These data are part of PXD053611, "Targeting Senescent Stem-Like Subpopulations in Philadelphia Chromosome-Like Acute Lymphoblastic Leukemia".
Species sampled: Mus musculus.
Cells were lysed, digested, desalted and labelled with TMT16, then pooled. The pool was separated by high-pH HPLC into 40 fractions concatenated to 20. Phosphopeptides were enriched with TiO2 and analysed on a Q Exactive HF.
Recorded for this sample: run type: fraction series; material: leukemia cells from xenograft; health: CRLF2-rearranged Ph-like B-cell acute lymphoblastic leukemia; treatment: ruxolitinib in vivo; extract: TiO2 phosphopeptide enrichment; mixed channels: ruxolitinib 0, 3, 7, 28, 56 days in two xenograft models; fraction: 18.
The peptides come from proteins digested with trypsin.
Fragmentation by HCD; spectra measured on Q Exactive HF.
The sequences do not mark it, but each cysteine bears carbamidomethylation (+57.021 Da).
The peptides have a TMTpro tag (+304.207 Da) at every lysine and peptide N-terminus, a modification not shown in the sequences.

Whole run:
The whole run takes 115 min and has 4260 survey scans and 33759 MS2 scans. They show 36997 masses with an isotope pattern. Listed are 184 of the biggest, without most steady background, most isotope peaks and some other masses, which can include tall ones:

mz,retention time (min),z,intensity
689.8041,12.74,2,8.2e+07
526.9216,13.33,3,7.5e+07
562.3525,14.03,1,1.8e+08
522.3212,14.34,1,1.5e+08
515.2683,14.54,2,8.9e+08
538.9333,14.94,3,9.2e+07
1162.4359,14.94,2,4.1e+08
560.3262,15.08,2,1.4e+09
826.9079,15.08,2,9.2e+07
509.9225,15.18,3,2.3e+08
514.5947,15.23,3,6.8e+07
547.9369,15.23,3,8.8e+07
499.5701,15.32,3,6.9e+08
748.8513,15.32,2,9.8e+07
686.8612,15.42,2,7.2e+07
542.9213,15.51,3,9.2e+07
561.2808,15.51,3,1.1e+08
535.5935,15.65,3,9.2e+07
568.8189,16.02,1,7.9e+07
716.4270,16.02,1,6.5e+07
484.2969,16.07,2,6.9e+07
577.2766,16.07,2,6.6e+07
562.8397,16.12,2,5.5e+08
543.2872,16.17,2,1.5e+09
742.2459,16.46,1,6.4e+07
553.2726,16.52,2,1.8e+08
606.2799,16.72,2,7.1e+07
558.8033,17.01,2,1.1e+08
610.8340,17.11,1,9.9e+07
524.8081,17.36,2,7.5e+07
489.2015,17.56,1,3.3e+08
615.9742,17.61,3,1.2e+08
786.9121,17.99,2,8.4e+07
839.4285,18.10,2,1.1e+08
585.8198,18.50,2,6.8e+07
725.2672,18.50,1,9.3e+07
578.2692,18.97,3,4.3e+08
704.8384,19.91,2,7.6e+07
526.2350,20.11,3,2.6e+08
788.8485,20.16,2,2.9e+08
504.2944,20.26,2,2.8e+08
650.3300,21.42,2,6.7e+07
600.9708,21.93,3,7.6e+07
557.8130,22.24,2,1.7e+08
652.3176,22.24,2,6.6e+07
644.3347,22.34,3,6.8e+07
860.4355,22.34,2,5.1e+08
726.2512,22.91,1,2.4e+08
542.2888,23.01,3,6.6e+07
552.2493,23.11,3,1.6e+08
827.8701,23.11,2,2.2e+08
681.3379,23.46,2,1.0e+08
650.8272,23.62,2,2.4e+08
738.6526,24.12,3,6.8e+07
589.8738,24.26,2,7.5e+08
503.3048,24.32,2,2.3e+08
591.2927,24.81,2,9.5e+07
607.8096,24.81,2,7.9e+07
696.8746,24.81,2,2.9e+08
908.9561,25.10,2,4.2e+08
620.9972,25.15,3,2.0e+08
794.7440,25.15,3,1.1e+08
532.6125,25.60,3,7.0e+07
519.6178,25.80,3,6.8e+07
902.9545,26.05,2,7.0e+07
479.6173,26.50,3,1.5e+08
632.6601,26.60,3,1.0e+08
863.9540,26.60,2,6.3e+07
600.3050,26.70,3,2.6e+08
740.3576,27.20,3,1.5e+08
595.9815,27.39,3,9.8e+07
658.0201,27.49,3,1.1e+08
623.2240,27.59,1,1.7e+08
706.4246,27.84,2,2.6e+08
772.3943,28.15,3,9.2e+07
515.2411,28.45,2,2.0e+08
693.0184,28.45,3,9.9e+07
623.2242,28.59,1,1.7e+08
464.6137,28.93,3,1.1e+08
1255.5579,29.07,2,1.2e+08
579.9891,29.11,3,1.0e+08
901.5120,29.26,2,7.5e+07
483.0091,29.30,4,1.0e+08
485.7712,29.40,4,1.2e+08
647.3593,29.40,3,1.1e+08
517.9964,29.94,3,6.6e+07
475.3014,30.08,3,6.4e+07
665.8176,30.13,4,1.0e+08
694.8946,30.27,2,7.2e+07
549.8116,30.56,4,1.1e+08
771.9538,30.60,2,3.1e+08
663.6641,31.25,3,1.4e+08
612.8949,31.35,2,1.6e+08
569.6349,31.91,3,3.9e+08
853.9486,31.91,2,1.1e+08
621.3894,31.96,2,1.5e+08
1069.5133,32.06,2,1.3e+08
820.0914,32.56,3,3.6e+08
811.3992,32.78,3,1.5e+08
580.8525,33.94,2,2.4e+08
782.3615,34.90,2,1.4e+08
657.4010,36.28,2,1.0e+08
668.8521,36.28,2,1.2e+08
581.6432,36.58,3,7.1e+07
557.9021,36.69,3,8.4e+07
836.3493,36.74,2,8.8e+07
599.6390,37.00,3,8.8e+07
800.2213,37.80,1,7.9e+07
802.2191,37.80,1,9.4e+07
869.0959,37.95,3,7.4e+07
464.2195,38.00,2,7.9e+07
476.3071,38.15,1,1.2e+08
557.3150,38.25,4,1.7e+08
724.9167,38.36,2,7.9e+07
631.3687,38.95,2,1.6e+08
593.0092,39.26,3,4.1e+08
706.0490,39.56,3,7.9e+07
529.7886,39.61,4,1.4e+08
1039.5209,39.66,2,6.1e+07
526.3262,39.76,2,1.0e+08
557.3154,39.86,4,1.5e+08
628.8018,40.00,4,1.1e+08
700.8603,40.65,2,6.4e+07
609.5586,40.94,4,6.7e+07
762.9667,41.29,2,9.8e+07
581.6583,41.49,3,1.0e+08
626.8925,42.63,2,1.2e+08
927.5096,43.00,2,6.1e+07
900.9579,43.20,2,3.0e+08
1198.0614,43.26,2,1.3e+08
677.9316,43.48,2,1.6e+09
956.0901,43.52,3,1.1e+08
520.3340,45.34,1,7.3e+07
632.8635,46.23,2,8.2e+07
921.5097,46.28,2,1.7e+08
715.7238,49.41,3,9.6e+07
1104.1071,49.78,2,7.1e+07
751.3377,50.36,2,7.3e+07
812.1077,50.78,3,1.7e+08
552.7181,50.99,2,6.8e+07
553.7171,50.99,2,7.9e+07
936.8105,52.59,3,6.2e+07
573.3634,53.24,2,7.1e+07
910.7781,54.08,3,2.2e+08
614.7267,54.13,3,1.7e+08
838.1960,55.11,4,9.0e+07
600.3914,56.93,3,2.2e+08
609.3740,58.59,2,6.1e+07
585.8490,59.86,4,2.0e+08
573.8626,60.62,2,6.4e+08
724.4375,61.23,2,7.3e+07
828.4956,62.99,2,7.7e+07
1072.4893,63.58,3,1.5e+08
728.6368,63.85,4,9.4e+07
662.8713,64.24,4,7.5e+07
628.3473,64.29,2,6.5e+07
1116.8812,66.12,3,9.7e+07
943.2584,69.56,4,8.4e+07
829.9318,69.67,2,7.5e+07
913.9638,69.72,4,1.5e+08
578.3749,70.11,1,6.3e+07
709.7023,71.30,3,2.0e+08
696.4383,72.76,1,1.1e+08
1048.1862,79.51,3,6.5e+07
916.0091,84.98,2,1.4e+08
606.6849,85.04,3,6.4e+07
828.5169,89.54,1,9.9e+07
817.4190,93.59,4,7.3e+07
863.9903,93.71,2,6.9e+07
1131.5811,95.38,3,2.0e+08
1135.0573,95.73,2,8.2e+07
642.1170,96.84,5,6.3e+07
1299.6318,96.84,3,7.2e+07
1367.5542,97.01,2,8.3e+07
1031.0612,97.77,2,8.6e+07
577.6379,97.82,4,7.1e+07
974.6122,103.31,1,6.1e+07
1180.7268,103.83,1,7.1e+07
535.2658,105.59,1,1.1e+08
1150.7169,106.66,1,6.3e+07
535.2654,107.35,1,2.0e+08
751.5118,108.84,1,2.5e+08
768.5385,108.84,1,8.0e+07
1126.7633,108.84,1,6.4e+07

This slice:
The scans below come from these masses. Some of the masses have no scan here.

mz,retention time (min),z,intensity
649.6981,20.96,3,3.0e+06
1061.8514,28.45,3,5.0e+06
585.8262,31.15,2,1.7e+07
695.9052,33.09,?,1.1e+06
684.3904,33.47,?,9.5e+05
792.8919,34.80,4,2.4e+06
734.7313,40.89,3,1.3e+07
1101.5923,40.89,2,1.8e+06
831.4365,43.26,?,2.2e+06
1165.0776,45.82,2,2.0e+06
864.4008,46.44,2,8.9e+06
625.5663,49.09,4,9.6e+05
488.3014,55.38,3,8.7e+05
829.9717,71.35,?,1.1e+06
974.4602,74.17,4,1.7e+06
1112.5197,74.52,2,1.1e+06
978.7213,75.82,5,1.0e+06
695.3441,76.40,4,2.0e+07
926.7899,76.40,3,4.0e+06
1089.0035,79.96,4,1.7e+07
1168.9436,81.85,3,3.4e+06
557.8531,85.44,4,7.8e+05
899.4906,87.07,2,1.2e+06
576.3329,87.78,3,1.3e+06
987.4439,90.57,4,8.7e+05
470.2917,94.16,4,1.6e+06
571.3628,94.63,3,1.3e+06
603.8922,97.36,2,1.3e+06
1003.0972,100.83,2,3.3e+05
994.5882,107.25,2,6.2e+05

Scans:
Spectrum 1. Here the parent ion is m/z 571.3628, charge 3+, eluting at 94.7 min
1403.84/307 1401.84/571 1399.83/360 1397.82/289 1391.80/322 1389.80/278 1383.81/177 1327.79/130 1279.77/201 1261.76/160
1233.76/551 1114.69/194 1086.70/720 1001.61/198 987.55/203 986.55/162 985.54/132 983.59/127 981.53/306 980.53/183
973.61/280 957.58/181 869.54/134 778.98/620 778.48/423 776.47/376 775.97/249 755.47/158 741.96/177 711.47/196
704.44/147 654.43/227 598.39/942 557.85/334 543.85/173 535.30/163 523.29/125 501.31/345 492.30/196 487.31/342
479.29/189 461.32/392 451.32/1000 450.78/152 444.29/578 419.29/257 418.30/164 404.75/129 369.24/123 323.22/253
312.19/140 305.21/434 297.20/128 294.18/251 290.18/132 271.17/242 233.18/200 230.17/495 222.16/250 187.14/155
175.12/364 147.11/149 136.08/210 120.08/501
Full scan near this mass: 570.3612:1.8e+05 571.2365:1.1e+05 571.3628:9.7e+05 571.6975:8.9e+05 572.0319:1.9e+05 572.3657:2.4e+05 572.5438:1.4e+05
Identified fragments: imm(F) 120.08, b2-NH3^2+ 271.17, internal-PLT-H2O 294.18, cleaved tag 305.21, internal-PLT 312.19, b6^2+ 450.78, y1 451.32, b1 461.32, b7-H2O^2+ 492.30, b7^2+ 501.31, b8^2+ 557.85, y2 598.39, b3-NH3 654.43, y3 711.47, b4-NH3 755.47, y5 869.54, a7 973.61, b7-H2O 983.59, b7 1001.61, a8 1086.70, b8 1114.69, a9 1233.76, b9 1261.76
Assignment: RPLTAGTLFK
Match confidence: 0.99

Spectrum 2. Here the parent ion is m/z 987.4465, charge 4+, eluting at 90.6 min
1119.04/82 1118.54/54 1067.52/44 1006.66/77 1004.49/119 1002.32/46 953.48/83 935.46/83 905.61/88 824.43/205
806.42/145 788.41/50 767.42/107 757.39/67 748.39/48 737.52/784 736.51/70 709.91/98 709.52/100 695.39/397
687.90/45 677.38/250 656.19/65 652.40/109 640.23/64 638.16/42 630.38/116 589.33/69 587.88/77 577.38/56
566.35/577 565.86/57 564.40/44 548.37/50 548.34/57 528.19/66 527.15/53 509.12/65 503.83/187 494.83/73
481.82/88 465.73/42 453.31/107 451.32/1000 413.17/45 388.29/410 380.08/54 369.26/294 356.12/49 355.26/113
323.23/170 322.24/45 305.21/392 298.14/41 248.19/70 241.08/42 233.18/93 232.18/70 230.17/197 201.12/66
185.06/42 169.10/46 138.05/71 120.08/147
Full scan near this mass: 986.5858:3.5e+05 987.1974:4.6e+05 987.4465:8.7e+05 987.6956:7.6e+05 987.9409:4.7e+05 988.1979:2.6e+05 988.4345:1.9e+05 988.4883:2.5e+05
Identified fragments: nothing assigned
Assignment: unknown

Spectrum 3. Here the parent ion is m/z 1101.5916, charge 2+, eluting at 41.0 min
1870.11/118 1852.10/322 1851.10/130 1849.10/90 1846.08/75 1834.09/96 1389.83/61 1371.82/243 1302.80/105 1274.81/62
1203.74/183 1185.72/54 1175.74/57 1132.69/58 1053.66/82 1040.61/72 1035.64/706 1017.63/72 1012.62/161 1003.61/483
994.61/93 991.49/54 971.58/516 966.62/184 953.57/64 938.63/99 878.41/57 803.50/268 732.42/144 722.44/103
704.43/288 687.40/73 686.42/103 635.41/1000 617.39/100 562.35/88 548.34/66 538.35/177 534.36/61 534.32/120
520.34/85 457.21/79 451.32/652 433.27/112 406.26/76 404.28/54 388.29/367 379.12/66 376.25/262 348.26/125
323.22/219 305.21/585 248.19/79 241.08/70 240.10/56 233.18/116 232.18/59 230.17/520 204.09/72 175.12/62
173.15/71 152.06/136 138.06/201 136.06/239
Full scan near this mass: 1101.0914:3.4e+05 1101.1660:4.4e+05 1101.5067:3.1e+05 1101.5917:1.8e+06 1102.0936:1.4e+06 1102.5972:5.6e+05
Identified fragments: cleaved tag 305.21, a1 348.26, b1 376.25, b2 433.27, y1 451.32, y2-H2O 520.34, b3 534.32, internal-TK 534.36, y2 538.35, y3-H2O 617.39, y3 635.41, y4-H3PO4 704.43, y5-H3PO4 803.50, a4 938.63, b4 966.62, y7-H3PO4 971.58, b5-H3PO4 1035.64, b6-H3PO4 1132.69, b7-H3PO4 1203.74, b8-H3PO4 1302.80
Assignment: AGTKS[+79.9663]PAVS[+79.9663]PSK
Match confidence: 0.99

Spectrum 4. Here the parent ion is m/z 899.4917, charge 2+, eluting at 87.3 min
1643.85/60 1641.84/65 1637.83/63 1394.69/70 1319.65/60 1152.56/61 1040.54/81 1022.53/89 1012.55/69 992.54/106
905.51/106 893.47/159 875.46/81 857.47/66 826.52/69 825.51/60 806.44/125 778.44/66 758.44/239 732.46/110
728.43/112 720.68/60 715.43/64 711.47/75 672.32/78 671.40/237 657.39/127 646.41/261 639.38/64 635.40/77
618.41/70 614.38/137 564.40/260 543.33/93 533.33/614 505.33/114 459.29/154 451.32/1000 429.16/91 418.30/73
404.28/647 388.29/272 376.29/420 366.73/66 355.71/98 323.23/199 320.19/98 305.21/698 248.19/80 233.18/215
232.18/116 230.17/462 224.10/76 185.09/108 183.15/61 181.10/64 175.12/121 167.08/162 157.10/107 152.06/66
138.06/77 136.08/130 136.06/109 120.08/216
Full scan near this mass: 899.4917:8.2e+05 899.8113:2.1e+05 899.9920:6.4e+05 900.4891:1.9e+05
Identified fragments: imm(F) 120.08, imm(Y) 136.08, cleaved tag 305.21, a1 376.29, b1 404.28, y1 451.32, a2 505.33, b2 533.33, y2 614.38, a3 618.41, b3 646.41, y3 671.40, y4 758.44, a4 778.44, b4 806.44, b5-H2O 875.46, b5 893.47, y5 905.51, y6 992.54, a6 1012.55, b6-H2O 1022.53, b6 1040.54, y7 1152.56, y9 1394.69
Assignment: VELCSFSGYK
Match confidence: 0.99

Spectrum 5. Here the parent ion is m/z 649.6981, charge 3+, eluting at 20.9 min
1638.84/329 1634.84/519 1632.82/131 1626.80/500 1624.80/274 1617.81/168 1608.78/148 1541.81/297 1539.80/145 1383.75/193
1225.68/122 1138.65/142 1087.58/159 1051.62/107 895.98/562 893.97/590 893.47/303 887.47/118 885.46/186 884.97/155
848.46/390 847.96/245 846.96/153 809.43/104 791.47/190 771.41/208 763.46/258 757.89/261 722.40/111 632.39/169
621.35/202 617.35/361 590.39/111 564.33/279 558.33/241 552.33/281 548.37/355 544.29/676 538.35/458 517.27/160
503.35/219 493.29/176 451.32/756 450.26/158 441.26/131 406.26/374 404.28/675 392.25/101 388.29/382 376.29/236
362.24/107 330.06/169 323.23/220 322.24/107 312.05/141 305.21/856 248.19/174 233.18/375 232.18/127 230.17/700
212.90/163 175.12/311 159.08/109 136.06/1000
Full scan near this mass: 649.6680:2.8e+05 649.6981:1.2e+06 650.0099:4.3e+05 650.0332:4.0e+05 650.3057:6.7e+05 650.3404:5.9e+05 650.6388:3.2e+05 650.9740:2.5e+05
Identified fragments: cleaved tag 305.21, b1 406.26, y1 451.32, b2 493.29, b3 621.35, a5 763.46, y12^2+ 771.41, b5 791.47, b6 848.46, y12 1541.81
Assignment: TSQLGGSPFYPGK
Match confidence: 0.20
Runners-up: TGGTTFGRHLVQNVR, probability 0.10

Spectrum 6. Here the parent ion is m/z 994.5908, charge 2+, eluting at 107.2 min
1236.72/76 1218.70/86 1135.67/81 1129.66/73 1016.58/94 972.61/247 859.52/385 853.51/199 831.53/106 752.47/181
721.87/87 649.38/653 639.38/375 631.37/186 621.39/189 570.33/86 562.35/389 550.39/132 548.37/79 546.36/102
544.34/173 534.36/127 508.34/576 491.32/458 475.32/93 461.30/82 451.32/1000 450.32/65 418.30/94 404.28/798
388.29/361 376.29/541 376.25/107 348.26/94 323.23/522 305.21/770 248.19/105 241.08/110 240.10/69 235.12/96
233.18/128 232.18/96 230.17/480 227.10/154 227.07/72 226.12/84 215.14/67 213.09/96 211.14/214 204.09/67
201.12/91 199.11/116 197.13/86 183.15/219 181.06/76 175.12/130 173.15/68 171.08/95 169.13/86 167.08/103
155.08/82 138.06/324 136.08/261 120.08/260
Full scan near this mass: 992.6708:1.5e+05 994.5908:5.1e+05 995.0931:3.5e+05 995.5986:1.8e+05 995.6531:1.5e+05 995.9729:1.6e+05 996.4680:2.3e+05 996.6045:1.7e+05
Identified fragments: imm(Y) 136.08, internal-PL-CO 183.15, internal-TL-H2O 197.13, internal-PL 211.14, internal-TL 215.14, cleaved tag 305.21, a1 376.29, b1 404.28, y1 451.32, b2 491.32, y2 508.34, a3 534.36, b3-H2O 544.34, b3 562.35, a4 621.39, b4-H2O 631.37, y3 639.38, b4 649.38, y4 752.47, a6 831.53, y5 853.51, b6 859.52, b7 972.61, y6 1016.58, y7 1129.66, b8 1135.67, b9-H2O 1218.70, b9 1236.72
Assignment: VSASPLLYTLMGK
Match confidence: 0.99

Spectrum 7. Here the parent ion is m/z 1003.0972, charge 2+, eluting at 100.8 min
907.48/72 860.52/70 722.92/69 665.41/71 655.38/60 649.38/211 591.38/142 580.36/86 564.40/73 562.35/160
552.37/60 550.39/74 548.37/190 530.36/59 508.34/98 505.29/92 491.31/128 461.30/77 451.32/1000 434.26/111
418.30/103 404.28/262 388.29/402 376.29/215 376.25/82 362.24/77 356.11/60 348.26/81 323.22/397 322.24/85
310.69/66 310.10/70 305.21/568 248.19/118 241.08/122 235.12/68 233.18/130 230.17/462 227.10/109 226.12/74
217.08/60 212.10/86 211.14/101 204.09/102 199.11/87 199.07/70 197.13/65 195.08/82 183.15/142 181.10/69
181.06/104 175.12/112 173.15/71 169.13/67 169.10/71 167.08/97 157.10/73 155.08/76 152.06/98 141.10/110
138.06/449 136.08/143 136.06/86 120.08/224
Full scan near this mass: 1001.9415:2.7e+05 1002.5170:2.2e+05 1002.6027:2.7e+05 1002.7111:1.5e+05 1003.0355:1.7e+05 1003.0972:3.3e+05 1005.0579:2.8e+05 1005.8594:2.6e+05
Identified fragments: imm(Y) 136.08, cleaved tag 305.21, a1 376.29, b1 404.28, y1 451.32, b2 491.31, y2 508.34, b3 562.35, y3-CH4SO 591.38, b4 649.38, y3 655.38
Assignment: VSASPLLYTLM[+15.9949]GK isolated at M+1
Match confidence: 0.90

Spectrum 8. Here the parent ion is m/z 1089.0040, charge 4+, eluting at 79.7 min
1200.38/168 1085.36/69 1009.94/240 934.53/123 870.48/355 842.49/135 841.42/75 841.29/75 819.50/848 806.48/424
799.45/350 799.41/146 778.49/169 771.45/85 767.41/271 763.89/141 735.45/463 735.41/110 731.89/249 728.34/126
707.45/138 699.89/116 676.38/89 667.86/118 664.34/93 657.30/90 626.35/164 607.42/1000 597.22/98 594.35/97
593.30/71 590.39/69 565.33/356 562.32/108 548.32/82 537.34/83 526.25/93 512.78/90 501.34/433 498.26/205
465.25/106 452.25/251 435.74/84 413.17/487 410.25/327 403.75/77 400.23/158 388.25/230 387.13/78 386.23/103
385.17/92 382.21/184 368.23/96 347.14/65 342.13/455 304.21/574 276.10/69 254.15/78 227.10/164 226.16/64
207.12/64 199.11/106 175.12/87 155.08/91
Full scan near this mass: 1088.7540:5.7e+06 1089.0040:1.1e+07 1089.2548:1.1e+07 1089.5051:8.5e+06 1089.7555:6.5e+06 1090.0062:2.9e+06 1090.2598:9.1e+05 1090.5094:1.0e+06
Identified fragments: nothing assigned
Assignment: unknown

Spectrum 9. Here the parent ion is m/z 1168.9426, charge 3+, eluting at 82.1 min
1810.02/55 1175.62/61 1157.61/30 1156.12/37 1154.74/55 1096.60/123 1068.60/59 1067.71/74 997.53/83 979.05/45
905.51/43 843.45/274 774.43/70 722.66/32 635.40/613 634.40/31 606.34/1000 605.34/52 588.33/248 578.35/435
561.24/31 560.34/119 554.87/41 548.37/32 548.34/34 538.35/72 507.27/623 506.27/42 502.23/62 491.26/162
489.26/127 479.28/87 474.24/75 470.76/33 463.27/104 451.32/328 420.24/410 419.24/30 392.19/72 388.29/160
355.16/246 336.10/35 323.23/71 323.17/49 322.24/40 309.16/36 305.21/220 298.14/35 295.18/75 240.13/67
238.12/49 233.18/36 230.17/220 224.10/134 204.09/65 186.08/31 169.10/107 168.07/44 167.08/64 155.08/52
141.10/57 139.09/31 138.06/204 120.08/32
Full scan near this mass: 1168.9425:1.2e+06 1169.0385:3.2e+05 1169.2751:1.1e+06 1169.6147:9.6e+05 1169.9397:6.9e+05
Identified fragments: imm(F) 120.08, internal-PA-CO 141.10, internal-PG 155.08, internal-PA 169.10, internal-PAA 240.13, internal-PAE 298.14, cleaved tag 305.21, internal-PAS[+79.9663] 336.10, internal-PAAD 355.16, b1 420.24, y1 451.32, a2 479.28, b2-H2O 489.26, internal-PAADF 502.23, b2 507.27, y2 538.35, a3 578.35, b3-H2O 588.33, b3 606.34, y3 635.40, b5 774.43, b6-H3PO4 843.45, y11^2+ 905.51, y12^2+ 979.05, b8-H3PO4 997.53, y4 1067.71, b9-H3PO4 1096.60, y5 1154.74, y16^2+ 1156.12, y11 1810.02
Assignment: DSVPAS[+79.9663]PGVPAADFPAETEQSKPSK
Match confidence: 0.99

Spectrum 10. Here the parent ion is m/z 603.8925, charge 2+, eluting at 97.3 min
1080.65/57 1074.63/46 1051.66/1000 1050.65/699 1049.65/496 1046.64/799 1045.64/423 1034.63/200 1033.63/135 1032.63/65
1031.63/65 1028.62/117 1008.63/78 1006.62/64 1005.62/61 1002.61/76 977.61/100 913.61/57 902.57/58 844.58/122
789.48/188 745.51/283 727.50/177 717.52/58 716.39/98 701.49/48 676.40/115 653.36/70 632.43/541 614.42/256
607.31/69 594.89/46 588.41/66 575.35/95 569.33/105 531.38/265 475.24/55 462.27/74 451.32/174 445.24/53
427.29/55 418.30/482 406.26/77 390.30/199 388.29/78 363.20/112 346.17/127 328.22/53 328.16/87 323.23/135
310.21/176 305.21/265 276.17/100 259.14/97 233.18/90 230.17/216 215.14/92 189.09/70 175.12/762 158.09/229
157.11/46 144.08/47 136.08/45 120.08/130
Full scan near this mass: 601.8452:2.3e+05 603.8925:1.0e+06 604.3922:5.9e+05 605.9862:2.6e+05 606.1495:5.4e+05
Identified fragments: y1-H2O 157.11, y1-NH3 158.09, y1 175.12, y2-NH3 259.14, y2 276.17, cleaved tag 305.21, internal-LTL-H2O 310.21, internal-LTL 328.22, y3-NH3 346.17, y3 363.20, a1 390.30, b1 418.30, internal-LTLV 427.29, y4-NH3 445.24, y4 462.27, b2 531.38, y5 575.35, precursor-H2O^2+ 594.89, b3-H2O 614.42, b3 632.43, y6 676.40, a4 717.52, b4-H2O 727.50, b4 745.51, y7 789.48, b5 844.58, b6-H2O 913.61
Assignment: LLTLVSTR
Match confidence: 0.99

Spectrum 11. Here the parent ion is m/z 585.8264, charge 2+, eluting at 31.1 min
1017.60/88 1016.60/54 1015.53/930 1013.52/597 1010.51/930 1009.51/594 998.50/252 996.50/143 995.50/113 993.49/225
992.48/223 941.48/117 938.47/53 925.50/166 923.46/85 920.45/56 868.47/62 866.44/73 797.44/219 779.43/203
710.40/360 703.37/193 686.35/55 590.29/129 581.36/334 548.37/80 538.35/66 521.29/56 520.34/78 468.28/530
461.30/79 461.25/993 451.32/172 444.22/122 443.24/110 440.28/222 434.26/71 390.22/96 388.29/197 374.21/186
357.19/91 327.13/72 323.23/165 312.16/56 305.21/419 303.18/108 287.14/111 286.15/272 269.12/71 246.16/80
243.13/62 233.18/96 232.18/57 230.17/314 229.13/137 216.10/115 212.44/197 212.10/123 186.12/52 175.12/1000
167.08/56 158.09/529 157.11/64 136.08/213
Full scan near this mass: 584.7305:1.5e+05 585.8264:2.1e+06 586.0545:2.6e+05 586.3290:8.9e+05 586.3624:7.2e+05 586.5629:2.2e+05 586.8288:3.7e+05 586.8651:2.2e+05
Identified fragments: imm(Y) 136.08, y1-H2O 157.11, y1-NH3 158.09, y1 175.12, internal-SAG 216.10, y2-NH3 229.13, internal-IE 243.13, y2 246.16, y3-NH3 286.15, y6-NH3^2+ 287.14, y3 303.18, cleaved tag 305.21, y4-NH3 357.19, y4 374.21, a1 440.28, y5-H2O 443.24, y5-NH3 444.22, y5 461.25, b1 468.28, b2 581.36, y6 590.29, y7-NH3 686.35, y7 703.37, b3 710.40, b4-H2O 779.43, b4 797.44, b5 868.47, b6 925.50
Assignment: YIESAGAR
Match confidence: 0.99

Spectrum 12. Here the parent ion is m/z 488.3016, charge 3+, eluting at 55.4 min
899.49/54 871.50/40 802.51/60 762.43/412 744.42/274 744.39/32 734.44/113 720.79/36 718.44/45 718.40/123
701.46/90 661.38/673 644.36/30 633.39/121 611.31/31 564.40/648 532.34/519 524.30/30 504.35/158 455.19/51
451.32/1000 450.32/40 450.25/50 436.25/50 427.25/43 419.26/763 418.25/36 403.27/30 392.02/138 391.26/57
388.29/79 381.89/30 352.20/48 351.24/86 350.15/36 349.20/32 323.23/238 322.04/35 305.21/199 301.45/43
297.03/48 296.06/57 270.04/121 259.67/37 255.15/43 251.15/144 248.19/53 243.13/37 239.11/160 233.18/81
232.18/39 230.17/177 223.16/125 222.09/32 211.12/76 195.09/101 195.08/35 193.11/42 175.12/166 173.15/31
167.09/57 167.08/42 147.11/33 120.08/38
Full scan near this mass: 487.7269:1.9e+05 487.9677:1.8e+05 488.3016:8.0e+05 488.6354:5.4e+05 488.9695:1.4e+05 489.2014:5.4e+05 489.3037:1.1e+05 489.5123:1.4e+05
Identified fragments: internal-TH-CO 211.12, internal-HL-CO 223.16, internal-TH 239.11, internal-IE 243.13, internal-HL 251.15, cleaved tag 305.21, y3^2+ 351.24, internal-THL 352.20, a1 391.26, b1 419.26, b5^2+ 450.25, y1 451.32, a2 504.35, b2 532.34, y2 564.40, a3 633.39, b3-NH3 644.36, b3 661.38, y3 701.46, a4 734.44, b4-H2O 744.42, b4 762.43, y4 802.51, a5 871.50, b5 899.49
Assignment: NIETHLK
Match confidence: 0.98

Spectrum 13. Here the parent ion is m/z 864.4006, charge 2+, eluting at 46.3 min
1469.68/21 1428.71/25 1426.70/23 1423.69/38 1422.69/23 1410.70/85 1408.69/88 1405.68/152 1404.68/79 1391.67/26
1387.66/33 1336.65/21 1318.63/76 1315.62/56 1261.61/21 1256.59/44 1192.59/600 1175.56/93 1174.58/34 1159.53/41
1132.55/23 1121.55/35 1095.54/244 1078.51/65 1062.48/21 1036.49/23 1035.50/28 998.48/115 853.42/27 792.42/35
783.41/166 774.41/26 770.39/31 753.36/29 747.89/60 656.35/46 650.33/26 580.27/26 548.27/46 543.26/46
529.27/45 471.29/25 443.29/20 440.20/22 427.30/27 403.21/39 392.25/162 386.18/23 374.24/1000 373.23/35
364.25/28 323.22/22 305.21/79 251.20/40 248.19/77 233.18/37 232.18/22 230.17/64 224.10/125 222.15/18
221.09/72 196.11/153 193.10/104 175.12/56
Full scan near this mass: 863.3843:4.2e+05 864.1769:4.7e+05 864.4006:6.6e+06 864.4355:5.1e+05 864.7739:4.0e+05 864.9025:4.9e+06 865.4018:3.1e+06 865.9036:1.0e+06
Identified fragments: y1 175.12, cleaved tag 305.21, y3-NH3 386.18, y3 403.21, b2-H3PO4 471.29, y5-CH4SO 543.26, y10-CH4SO^2+ 548.27, y10^2+ 580.27, y6-CH4SO 656.35, y7-CH4SO 770.39, y9-CH4SO 998.48, y9 1062.48, y10-CH4SO 1095.54, y10 1159.53, y11-CH4SO 1192.59, y11 1256.59
Assignment: S[+79.9663]PPPMNLGM[+15.9949]NNR
Match confidence: 0.55
Runners-up: S[+79.9663]PPPM[+15.9949]NLGMNNR, probability 0.35

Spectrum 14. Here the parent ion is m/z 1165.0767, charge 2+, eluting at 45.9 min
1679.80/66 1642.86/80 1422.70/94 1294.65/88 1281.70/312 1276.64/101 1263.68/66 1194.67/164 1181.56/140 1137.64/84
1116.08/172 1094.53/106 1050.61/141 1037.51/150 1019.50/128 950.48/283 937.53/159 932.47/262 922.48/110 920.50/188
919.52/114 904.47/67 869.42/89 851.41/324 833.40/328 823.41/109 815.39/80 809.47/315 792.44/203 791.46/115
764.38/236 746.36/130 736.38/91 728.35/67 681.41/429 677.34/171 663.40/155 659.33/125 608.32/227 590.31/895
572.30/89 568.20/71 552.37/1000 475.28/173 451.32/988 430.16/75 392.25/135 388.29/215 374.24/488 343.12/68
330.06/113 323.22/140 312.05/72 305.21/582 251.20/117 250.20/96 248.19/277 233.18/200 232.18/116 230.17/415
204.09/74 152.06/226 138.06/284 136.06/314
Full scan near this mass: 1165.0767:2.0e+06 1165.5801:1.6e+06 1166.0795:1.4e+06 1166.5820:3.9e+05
Identified fragments: cleaved tag 305.21, y1 451.32, y2 552.37, b3-H2O 590.31, b3 608.32, y3-H2O 663.40, b4-H2O 677.34, y3 681.41, b5-H2O 764.38, y4-H2O 791.46, y4-NH3 792.44, y4 809.47, b6-H2O 851.41, b6 869.42, y5-H2O 919.52, y5-NH3 920.50, y5 937.53, b7-H2O 950.48, b8-H3PO4 1037.51, y6 1050.61, b9-H3PO4 1094.53, precursor-H3PO4^2+ 1116.08, y7 1137.64, b10-H3PO4 1181.56, y8 1194.67, y9-H3PO4 1263.68, b11-H3PO4 1294.65, b12-H3PO4 1422.70, b14-H3PO4 1679.80
Assignment: TDSSSSVS[+79.9663]GSLQQETK
Match confidence: 0.30
Runners-up: TDSS[+79.9663]SSVSGSLQQETK, probability 0.25; TDSSS[+79.9663]SVSGSLQQETK, probability 0.20; TDSSSS[+79.9663]VSGSLQQETK, probability 0.20

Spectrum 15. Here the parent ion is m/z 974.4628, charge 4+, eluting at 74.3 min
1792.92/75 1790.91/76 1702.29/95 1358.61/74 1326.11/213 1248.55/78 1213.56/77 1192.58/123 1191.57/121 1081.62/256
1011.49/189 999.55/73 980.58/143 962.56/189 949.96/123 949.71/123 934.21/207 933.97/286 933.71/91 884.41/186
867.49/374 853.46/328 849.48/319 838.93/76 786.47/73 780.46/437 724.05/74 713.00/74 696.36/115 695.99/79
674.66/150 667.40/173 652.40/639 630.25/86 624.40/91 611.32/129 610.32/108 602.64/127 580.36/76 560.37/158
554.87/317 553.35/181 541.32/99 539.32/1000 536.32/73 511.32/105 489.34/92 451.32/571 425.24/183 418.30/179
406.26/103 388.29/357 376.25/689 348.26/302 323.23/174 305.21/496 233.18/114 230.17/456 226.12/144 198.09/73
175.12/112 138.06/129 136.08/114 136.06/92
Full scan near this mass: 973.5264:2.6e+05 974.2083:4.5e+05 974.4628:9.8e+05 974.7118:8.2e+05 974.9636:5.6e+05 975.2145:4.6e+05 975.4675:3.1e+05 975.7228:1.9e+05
Identified fragments: imm(Y) 136.08, internal-PQ 226.12, cleaved tag 305.21, a1 348.26, b1 376.25, y1 451.32, a2 511.32, b2 539.32, y2 580.36, y8^2+ 611.32, a3 624.40, b3 652.40, y3 667.40, y15^3+ 695.99, b4 780.46, b5-H2O 849.48, y5 853.46, b5 867.49, precursor-H3PO4^4+ 949.71, precursor-H3PO4^4+ iso1 949.96, b6-H2O 962.56, b6 980.58, b7 1081.62
Assignment: AYLQSITPQGYS[+79.9663]DSEERESM[+15.9949]PRDGESEK isolated at M+1
Match confidence: 0.35
Runners-up: AYLQSITPQGYSDS[+79.9663]EERESM[+15.9949]PRDGESEK isolated at M+1, probability 0.30; AYLQSITPQGYSDSEERES[+79.9663]M[+15.9949]PRDGESEK isolated at M+1, probability 0.20

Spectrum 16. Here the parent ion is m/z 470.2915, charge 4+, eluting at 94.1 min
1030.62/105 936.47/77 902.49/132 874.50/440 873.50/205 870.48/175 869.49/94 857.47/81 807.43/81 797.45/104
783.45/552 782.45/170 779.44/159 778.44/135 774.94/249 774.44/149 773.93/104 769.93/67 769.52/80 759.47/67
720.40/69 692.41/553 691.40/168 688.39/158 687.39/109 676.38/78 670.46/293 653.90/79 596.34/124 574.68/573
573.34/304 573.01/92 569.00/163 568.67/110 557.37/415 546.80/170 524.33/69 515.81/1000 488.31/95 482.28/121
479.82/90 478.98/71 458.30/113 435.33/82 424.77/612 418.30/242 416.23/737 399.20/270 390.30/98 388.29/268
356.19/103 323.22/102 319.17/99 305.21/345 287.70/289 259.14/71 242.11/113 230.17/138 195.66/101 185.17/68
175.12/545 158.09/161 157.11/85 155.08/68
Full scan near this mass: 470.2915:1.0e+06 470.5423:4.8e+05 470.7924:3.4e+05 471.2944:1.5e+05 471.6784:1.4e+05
Identified fragments: internal-PG 155.08, y1-H2O 157.11, y1-NH3 158.09, y1 175.12, internal-PGS 242.11, b2^2+ 287.70, cleaved tag 305.21, y3 319.17, a1 390.30, y4-NH3 399.20, y4 416.23, b1 418.30, y5^2+ 424.77, b5^2+ 458.30, y6^2+ 482.28, b7^3+ 488.31, b6^2+ 515.81, y7^2+ 546.80, b2-NH3 557.37, y8^2+ 596.34, b3-NH3 670.46, b4-NH3 769.52, b6 1030.62
Assignment: IRLVEDKPGSR
Match confidence: 0.99

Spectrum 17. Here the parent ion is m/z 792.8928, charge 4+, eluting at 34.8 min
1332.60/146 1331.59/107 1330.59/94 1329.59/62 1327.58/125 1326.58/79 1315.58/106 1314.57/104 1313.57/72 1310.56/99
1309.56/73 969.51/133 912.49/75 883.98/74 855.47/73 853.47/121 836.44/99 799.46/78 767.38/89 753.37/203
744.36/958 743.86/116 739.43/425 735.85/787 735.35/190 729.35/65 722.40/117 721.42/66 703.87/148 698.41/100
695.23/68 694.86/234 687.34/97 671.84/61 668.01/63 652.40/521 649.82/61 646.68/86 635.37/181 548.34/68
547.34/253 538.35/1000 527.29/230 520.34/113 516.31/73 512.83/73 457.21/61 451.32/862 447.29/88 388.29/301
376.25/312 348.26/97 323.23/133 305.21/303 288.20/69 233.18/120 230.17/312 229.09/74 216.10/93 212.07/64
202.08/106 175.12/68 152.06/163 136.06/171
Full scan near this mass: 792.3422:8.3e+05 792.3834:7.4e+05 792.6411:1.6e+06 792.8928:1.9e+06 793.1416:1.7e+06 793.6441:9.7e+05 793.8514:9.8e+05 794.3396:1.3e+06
Identified fragments: internal-GGS 202.08, internal-GGN 229.09, cleaved tag 305.21, y1 451.32, b3^2+ 512.83, y2-H2O 520.34, y2 538.35, b4-H3PO4^2+ 547.34, y3-NH3 635.37, y3 652.40, b8-H3PO4^2+ 698.41, y4-H2O 721.42, y4-NH3 722.40, y4 739.43, y5-NH3 836.44, y5 853.47
Assignment: RKMS[+79.9663]GGSTM[+15.9949]SSGGGNTNNSNSK isolated at M+1
Match confidence: 0.65
Runners-up: RKMSGGS[+79.9663]TM[+15.9949]SSGGGNTNNSNSK isolated at M+1, probability 0.10; RKMSGGST[+79.9663]M[+15.9949]SSGGGNTNNSNSK isolated at M+1, probability 0.05

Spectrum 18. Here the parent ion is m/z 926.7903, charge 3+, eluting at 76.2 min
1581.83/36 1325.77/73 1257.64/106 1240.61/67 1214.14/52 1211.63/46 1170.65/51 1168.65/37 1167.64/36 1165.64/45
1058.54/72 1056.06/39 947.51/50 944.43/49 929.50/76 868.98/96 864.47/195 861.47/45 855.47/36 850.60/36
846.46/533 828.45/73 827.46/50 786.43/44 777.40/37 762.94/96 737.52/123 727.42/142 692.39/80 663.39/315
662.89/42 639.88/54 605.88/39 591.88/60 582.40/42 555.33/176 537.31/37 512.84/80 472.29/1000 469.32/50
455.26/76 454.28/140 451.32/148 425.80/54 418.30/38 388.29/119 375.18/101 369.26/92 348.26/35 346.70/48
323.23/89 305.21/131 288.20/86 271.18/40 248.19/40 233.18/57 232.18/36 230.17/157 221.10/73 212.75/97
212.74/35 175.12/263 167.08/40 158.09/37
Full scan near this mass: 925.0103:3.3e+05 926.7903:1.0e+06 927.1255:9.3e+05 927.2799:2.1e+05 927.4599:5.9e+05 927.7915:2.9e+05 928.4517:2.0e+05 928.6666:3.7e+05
Identified fragments: y1-NH3 158.09, y1 175.12, y2-NH3 271.18, y2 288.20, cleaved tag 305.21, y6-H3PO4^2+ 346.70, b1^2+ 369.26, b2^2+ 425.80, y4-H2O 454.28, y4-NH3 455.26, b3^2+ 469.32, y4 472.29, b4^2+ 512.84, y5-H3PO4 555.33, b5^2+ 605.88, b6^2+ 663.39, y6-H3PO4 692.39, b7^2+ 727.42, b1 737.52, b8^2+ 762.94, b9^2+ 827.46, y8-H3PO4 846.46, b2 850.60, b10-H3PO4^2+ 868.98, y8 944.43, b6 1325.77
Assignment: KLSSWDQAET[+79.9663]PGHT[+79.9663]PSLR
Match confidence: 0.98

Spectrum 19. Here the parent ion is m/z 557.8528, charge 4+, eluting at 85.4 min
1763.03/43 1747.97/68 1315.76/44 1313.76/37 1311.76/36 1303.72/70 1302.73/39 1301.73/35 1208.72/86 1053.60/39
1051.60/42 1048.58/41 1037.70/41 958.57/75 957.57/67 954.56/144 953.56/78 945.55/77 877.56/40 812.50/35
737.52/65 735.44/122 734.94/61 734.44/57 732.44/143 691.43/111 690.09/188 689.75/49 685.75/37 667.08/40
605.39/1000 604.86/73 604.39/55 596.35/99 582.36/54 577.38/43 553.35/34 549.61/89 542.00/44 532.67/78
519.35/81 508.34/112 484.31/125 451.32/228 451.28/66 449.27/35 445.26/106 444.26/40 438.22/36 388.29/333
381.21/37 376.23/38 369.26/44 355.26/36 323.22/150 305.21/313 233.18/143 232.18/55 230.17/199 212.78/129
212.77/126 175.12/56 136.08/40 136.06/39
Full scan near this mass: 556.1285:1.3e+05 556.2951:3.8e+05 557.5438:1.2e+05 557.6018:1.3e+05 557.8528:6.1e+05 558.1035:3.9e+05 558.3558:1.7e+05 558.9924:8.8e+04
Identified fragments: cleaved tag 305.21, b1^2+ 369.26, y1 451.32, b3^2+ 484.31, y2 508.34, y4^2+ 519.35, b6^3+ 542.00, precursor-H2O^4+ 553.35, b5^2+ 596.35, y3 605.39, b1 737.52, b6^2+ 812.50, y4 1037.70
Assignment: KTESHKPGK
Match confidence: 0.99

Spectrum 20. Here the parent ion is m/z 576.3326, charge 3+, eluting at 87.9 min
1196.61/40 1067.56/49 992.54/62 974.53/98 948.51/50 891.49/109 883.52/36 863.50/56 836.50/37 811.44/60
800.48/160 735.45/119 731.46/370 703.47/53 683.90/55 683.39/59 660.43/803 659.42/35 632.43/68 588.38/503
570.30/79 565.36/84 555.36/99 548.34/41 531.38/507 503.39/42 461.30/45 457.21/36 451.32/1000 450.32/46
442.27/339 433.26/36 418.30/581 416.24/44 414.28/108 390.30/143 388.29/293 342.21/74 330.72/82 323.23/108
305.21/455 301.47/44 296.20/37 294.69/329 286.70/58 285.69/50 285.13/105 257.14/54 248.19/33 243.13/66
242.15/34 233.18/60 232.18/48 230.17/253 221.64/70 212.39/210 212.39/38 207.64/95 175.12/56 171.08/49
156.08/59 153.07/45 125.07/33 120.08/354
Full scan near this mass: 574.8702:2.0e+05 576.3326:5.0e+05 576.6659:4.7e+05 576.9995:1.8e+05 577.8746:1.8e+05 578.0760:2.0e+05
Identified fragments: imm(F) 120.08, internal-LE 243.13, internal-FH-CO 257.14, internal-FH 285.13, y2^2+ 294.69, cleaved tag 305.21, a1 390.30, b1 418.30, y1 451.32, a2 503.39, b2 531.38, y2 588.38, a3 632.43, b3 660.43, a4 703.47, b4 731.46, y3 735.45, y4 836.50, a5 863.50, b5 891.49, b6-H2O 974.53, b6 992.54, y6 1067.56, y7 1196.61
Assignment: LLEACTFHK
Match confidence: 0.99

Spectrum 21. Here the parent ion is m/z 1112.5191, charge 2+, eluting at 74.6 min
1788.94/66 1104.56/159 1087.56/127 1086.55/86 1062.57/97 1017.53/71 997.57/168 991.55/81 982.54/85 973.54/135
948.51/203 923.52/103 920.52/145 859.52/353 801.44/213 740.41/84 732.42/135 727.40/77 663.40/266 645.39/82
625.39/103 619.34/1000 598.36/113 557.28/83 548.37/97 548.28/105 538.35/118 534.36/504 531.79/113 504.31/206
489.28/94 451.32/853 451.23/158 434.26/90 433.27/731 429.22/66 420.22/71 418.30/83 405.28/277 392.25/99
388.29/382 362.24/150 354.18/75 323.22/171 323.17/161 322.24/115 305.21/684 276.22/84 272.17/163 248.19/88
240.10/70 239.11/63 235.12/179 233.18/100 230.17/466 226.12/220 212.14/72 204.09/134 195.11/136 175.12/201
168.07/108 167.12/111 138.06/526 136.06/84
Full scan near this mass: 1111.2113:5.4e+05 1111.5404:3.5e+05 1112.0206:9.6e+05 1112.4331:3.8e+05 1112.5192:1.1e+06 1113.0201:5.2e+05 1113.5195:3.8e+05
Identified fragments: cleaved tag 305.21, a1 405.28, b1 433.27, y1 451.32, b2 504.31, y2-CH4SO 534.36, y2 598.36, b3 619.34, y3-CH4SO 663.40, y3 727.40, b4 732.42, b5-H3PO4 801.44, y5-CH4SO 859.52, y5 923.52, b6-H3PO4 948.51
Assignment: QADLS[+79.9663]FSS[+79.9663]PVEM[+15.9949]K isolated at M+1
Match confidence: 0.70
Runners-up: QADLSFS[+79.9663]S[+79.9663]PVEM[+15.9949]K isolated at M+1, probability 0.15; QADLS[+79.9663]FS[+79.9663]SPVEM[+15.9949]K isolated at M+1, probability 0.15

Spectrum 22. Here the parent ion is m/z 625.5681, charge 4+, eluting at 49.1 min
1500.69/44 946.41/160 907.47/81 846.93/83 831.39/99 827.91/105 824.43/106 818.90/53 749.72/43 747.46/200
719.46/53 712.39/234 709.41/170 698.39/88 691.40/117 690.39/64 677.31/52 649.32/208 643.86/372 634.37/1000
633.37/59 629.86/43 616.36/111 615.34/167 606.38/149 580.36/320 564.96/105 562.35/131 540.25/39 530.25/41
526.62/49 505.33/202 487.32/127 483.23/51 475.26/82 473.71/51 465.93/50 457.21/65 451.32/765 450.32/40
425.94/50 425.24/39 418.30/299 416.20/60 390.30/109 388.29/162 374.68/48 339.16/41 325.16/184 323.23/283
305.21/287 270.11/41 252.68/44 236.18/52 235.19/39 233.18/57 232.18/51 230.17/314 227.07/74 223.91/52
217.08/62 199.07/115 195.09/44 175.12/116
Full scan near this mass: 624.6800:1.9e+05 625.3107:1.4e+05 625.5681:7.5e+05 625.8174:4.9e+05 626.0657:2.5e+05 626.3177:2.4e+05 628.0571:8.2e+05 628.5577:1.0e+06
Identified fragments: internal-GH 195.09, internal-SE-H2O 199.07, internal-SE 217.08, cleaved tag 305.21, a1 390.30, b1 418.30, y1 451.32, b10^3+ 475.26, internal-PNRD 483.23, b2-H2O 487.32, b2 505.33, internal-PNRDG 540.25, y2-H2O 562.35, y2 580.36, a3 606.38, b8^2+ 615.34, b3-H2O 616.36, b3 634.37, b9^2+ 643.86, internal-PNRDGH 677.31, y3-H2O 691.40, y3 709.41, b10^2+ 712.39, a4 719.46, b4 747.46, y4 824.43, y12-H3PO4^2+ 827.91, b13-H3PO4^2+ 846.93, y5-H3PO4 907.47
Assignment: ISEIPNRDGHAT[+79.9663]DEEK
Match confidence: 0.99

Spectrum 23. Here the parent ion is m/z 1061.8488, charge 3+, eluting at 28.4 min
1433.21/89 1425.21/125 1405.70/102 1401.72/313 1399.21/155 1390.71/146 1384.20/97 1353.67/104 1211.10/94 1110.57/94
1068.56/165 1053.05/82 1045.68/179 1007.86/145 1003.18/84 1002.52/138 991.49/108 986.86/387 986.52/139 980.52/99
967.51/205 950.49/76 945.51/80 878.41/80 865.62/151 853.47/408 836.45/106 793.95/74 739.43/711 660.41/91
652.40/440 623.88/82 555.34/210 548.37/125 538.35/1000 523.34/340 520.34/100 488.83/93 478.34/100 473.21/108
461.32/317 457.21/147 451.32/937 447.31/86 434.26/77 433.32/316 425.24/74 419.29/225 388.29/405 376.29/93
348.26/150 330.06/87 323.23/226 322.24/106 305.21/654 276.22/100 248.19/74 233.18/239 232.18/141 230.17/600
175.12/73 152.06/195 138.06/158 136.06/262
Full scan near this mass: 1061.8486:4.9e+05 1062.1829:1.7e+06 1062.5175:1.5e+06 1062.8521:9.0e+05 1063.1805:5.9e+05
Identified fragments: cleaved tag 305.21, b2^2+ 447.31, y1 451.32, b1 461.32, y2-H2O 520.34, y2 538.35, b4-H3PO4^2+ 555.34, y3 652.40, y4 739.43, y5-NH3 836.45, y5 853.47, a2 865.62, y6-NH3 950.49, y6 967.51, y7 1068.56, y11 1353.67, b7-H2O 1390.71
Assignment: RKM[+15.9949]S[+79.9663]GGSTM[+15.9949]SSGGGNTNNSNSK
Match confidence: 0.70
Runners-up: RKM[+15.9949]SGGSTM[+15.9949]SS[+79.9663]GGGNTNNSNSK, probability 0.10; RKM[+15.9949]SGGSTM[+15.9949]S[+79.9663]SGGGNTNNSNSK, probability 0.05; RKM[+15.9949]SGGS[+79.9663]TM[+15.9949]SSGGGNTNNSNSK, probability 0.05

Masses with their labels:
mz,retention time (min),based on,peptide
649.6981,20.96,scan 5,TSQLGGSPFYPGK (only a guess)
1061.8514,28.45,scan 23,RKM[+15.9949]S[+79.9663]GGSTM[+15.9949]SSGGGNTNNSNSK (site uncertain)
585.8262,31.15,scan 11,YIESAGAR
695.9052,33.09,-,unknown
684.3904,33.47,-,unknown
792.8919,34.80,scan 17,RKMS[+79.9663]GGSTM[+15.9949]SSGGGNTNNSNSK isolated at M+1 (site uncertain)
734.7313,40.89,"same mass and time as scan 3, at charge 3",AGTKS[+79.9663]PAVS[+79.9663]PSK
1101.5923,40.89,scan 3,AGTKS[+79.9663]PAVS[+79.9663]PSK
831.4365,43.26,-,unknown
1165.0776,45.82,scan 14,TDSSSSVS[+79.9663]GSLQQETK (site uncertain)
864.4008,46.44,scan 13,S[+79.9663]PPPMNLGM[+15.9949]NNR (site uncertain)
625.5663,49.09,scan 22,ISEIPNRDGHAT[+79.9663]DEEK
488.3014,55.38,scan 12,NIETHLK
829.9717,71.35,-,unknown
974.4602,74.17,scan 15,AYLQSITPQGYS[+79.9663]DSEERESM[+15.9949]PRDGESEK isolated at M+1 (site uncertain)
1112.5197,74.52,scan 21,QADLS[+79.9663]FSS[+79.9663]PVEM[+15.9949]K isolated at M+1 (site uncertain)
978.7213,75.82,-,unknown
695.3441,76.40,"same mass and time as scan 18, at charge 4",KLSSWDQAET[+79.9663]PGHT[+79.9663]PSLR
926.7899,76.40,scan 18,KLSSWDQAET[+79.9663]PGHT[+79.9663]PSLR
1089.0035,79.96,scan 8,unknown
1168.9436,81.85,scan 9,DSVPAS[+79.9663]PGVPAADFPAETEQSKPSK
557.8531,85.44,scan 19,KTESHKPGK
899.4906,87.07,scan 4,VELCSFSGYK
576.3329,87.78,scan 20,LLEACTFHK
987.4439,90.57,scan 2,unknown
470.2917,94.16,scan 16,IRLVEDKPGSR
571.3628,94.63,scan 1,RPLTAGTLFK
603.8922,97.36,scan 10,LLTLVSTR
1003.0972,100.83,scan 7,VSASPLLYTLM[+15.9949]GK isolated at M+1
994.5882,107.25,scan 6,VSASPLLYTLMGK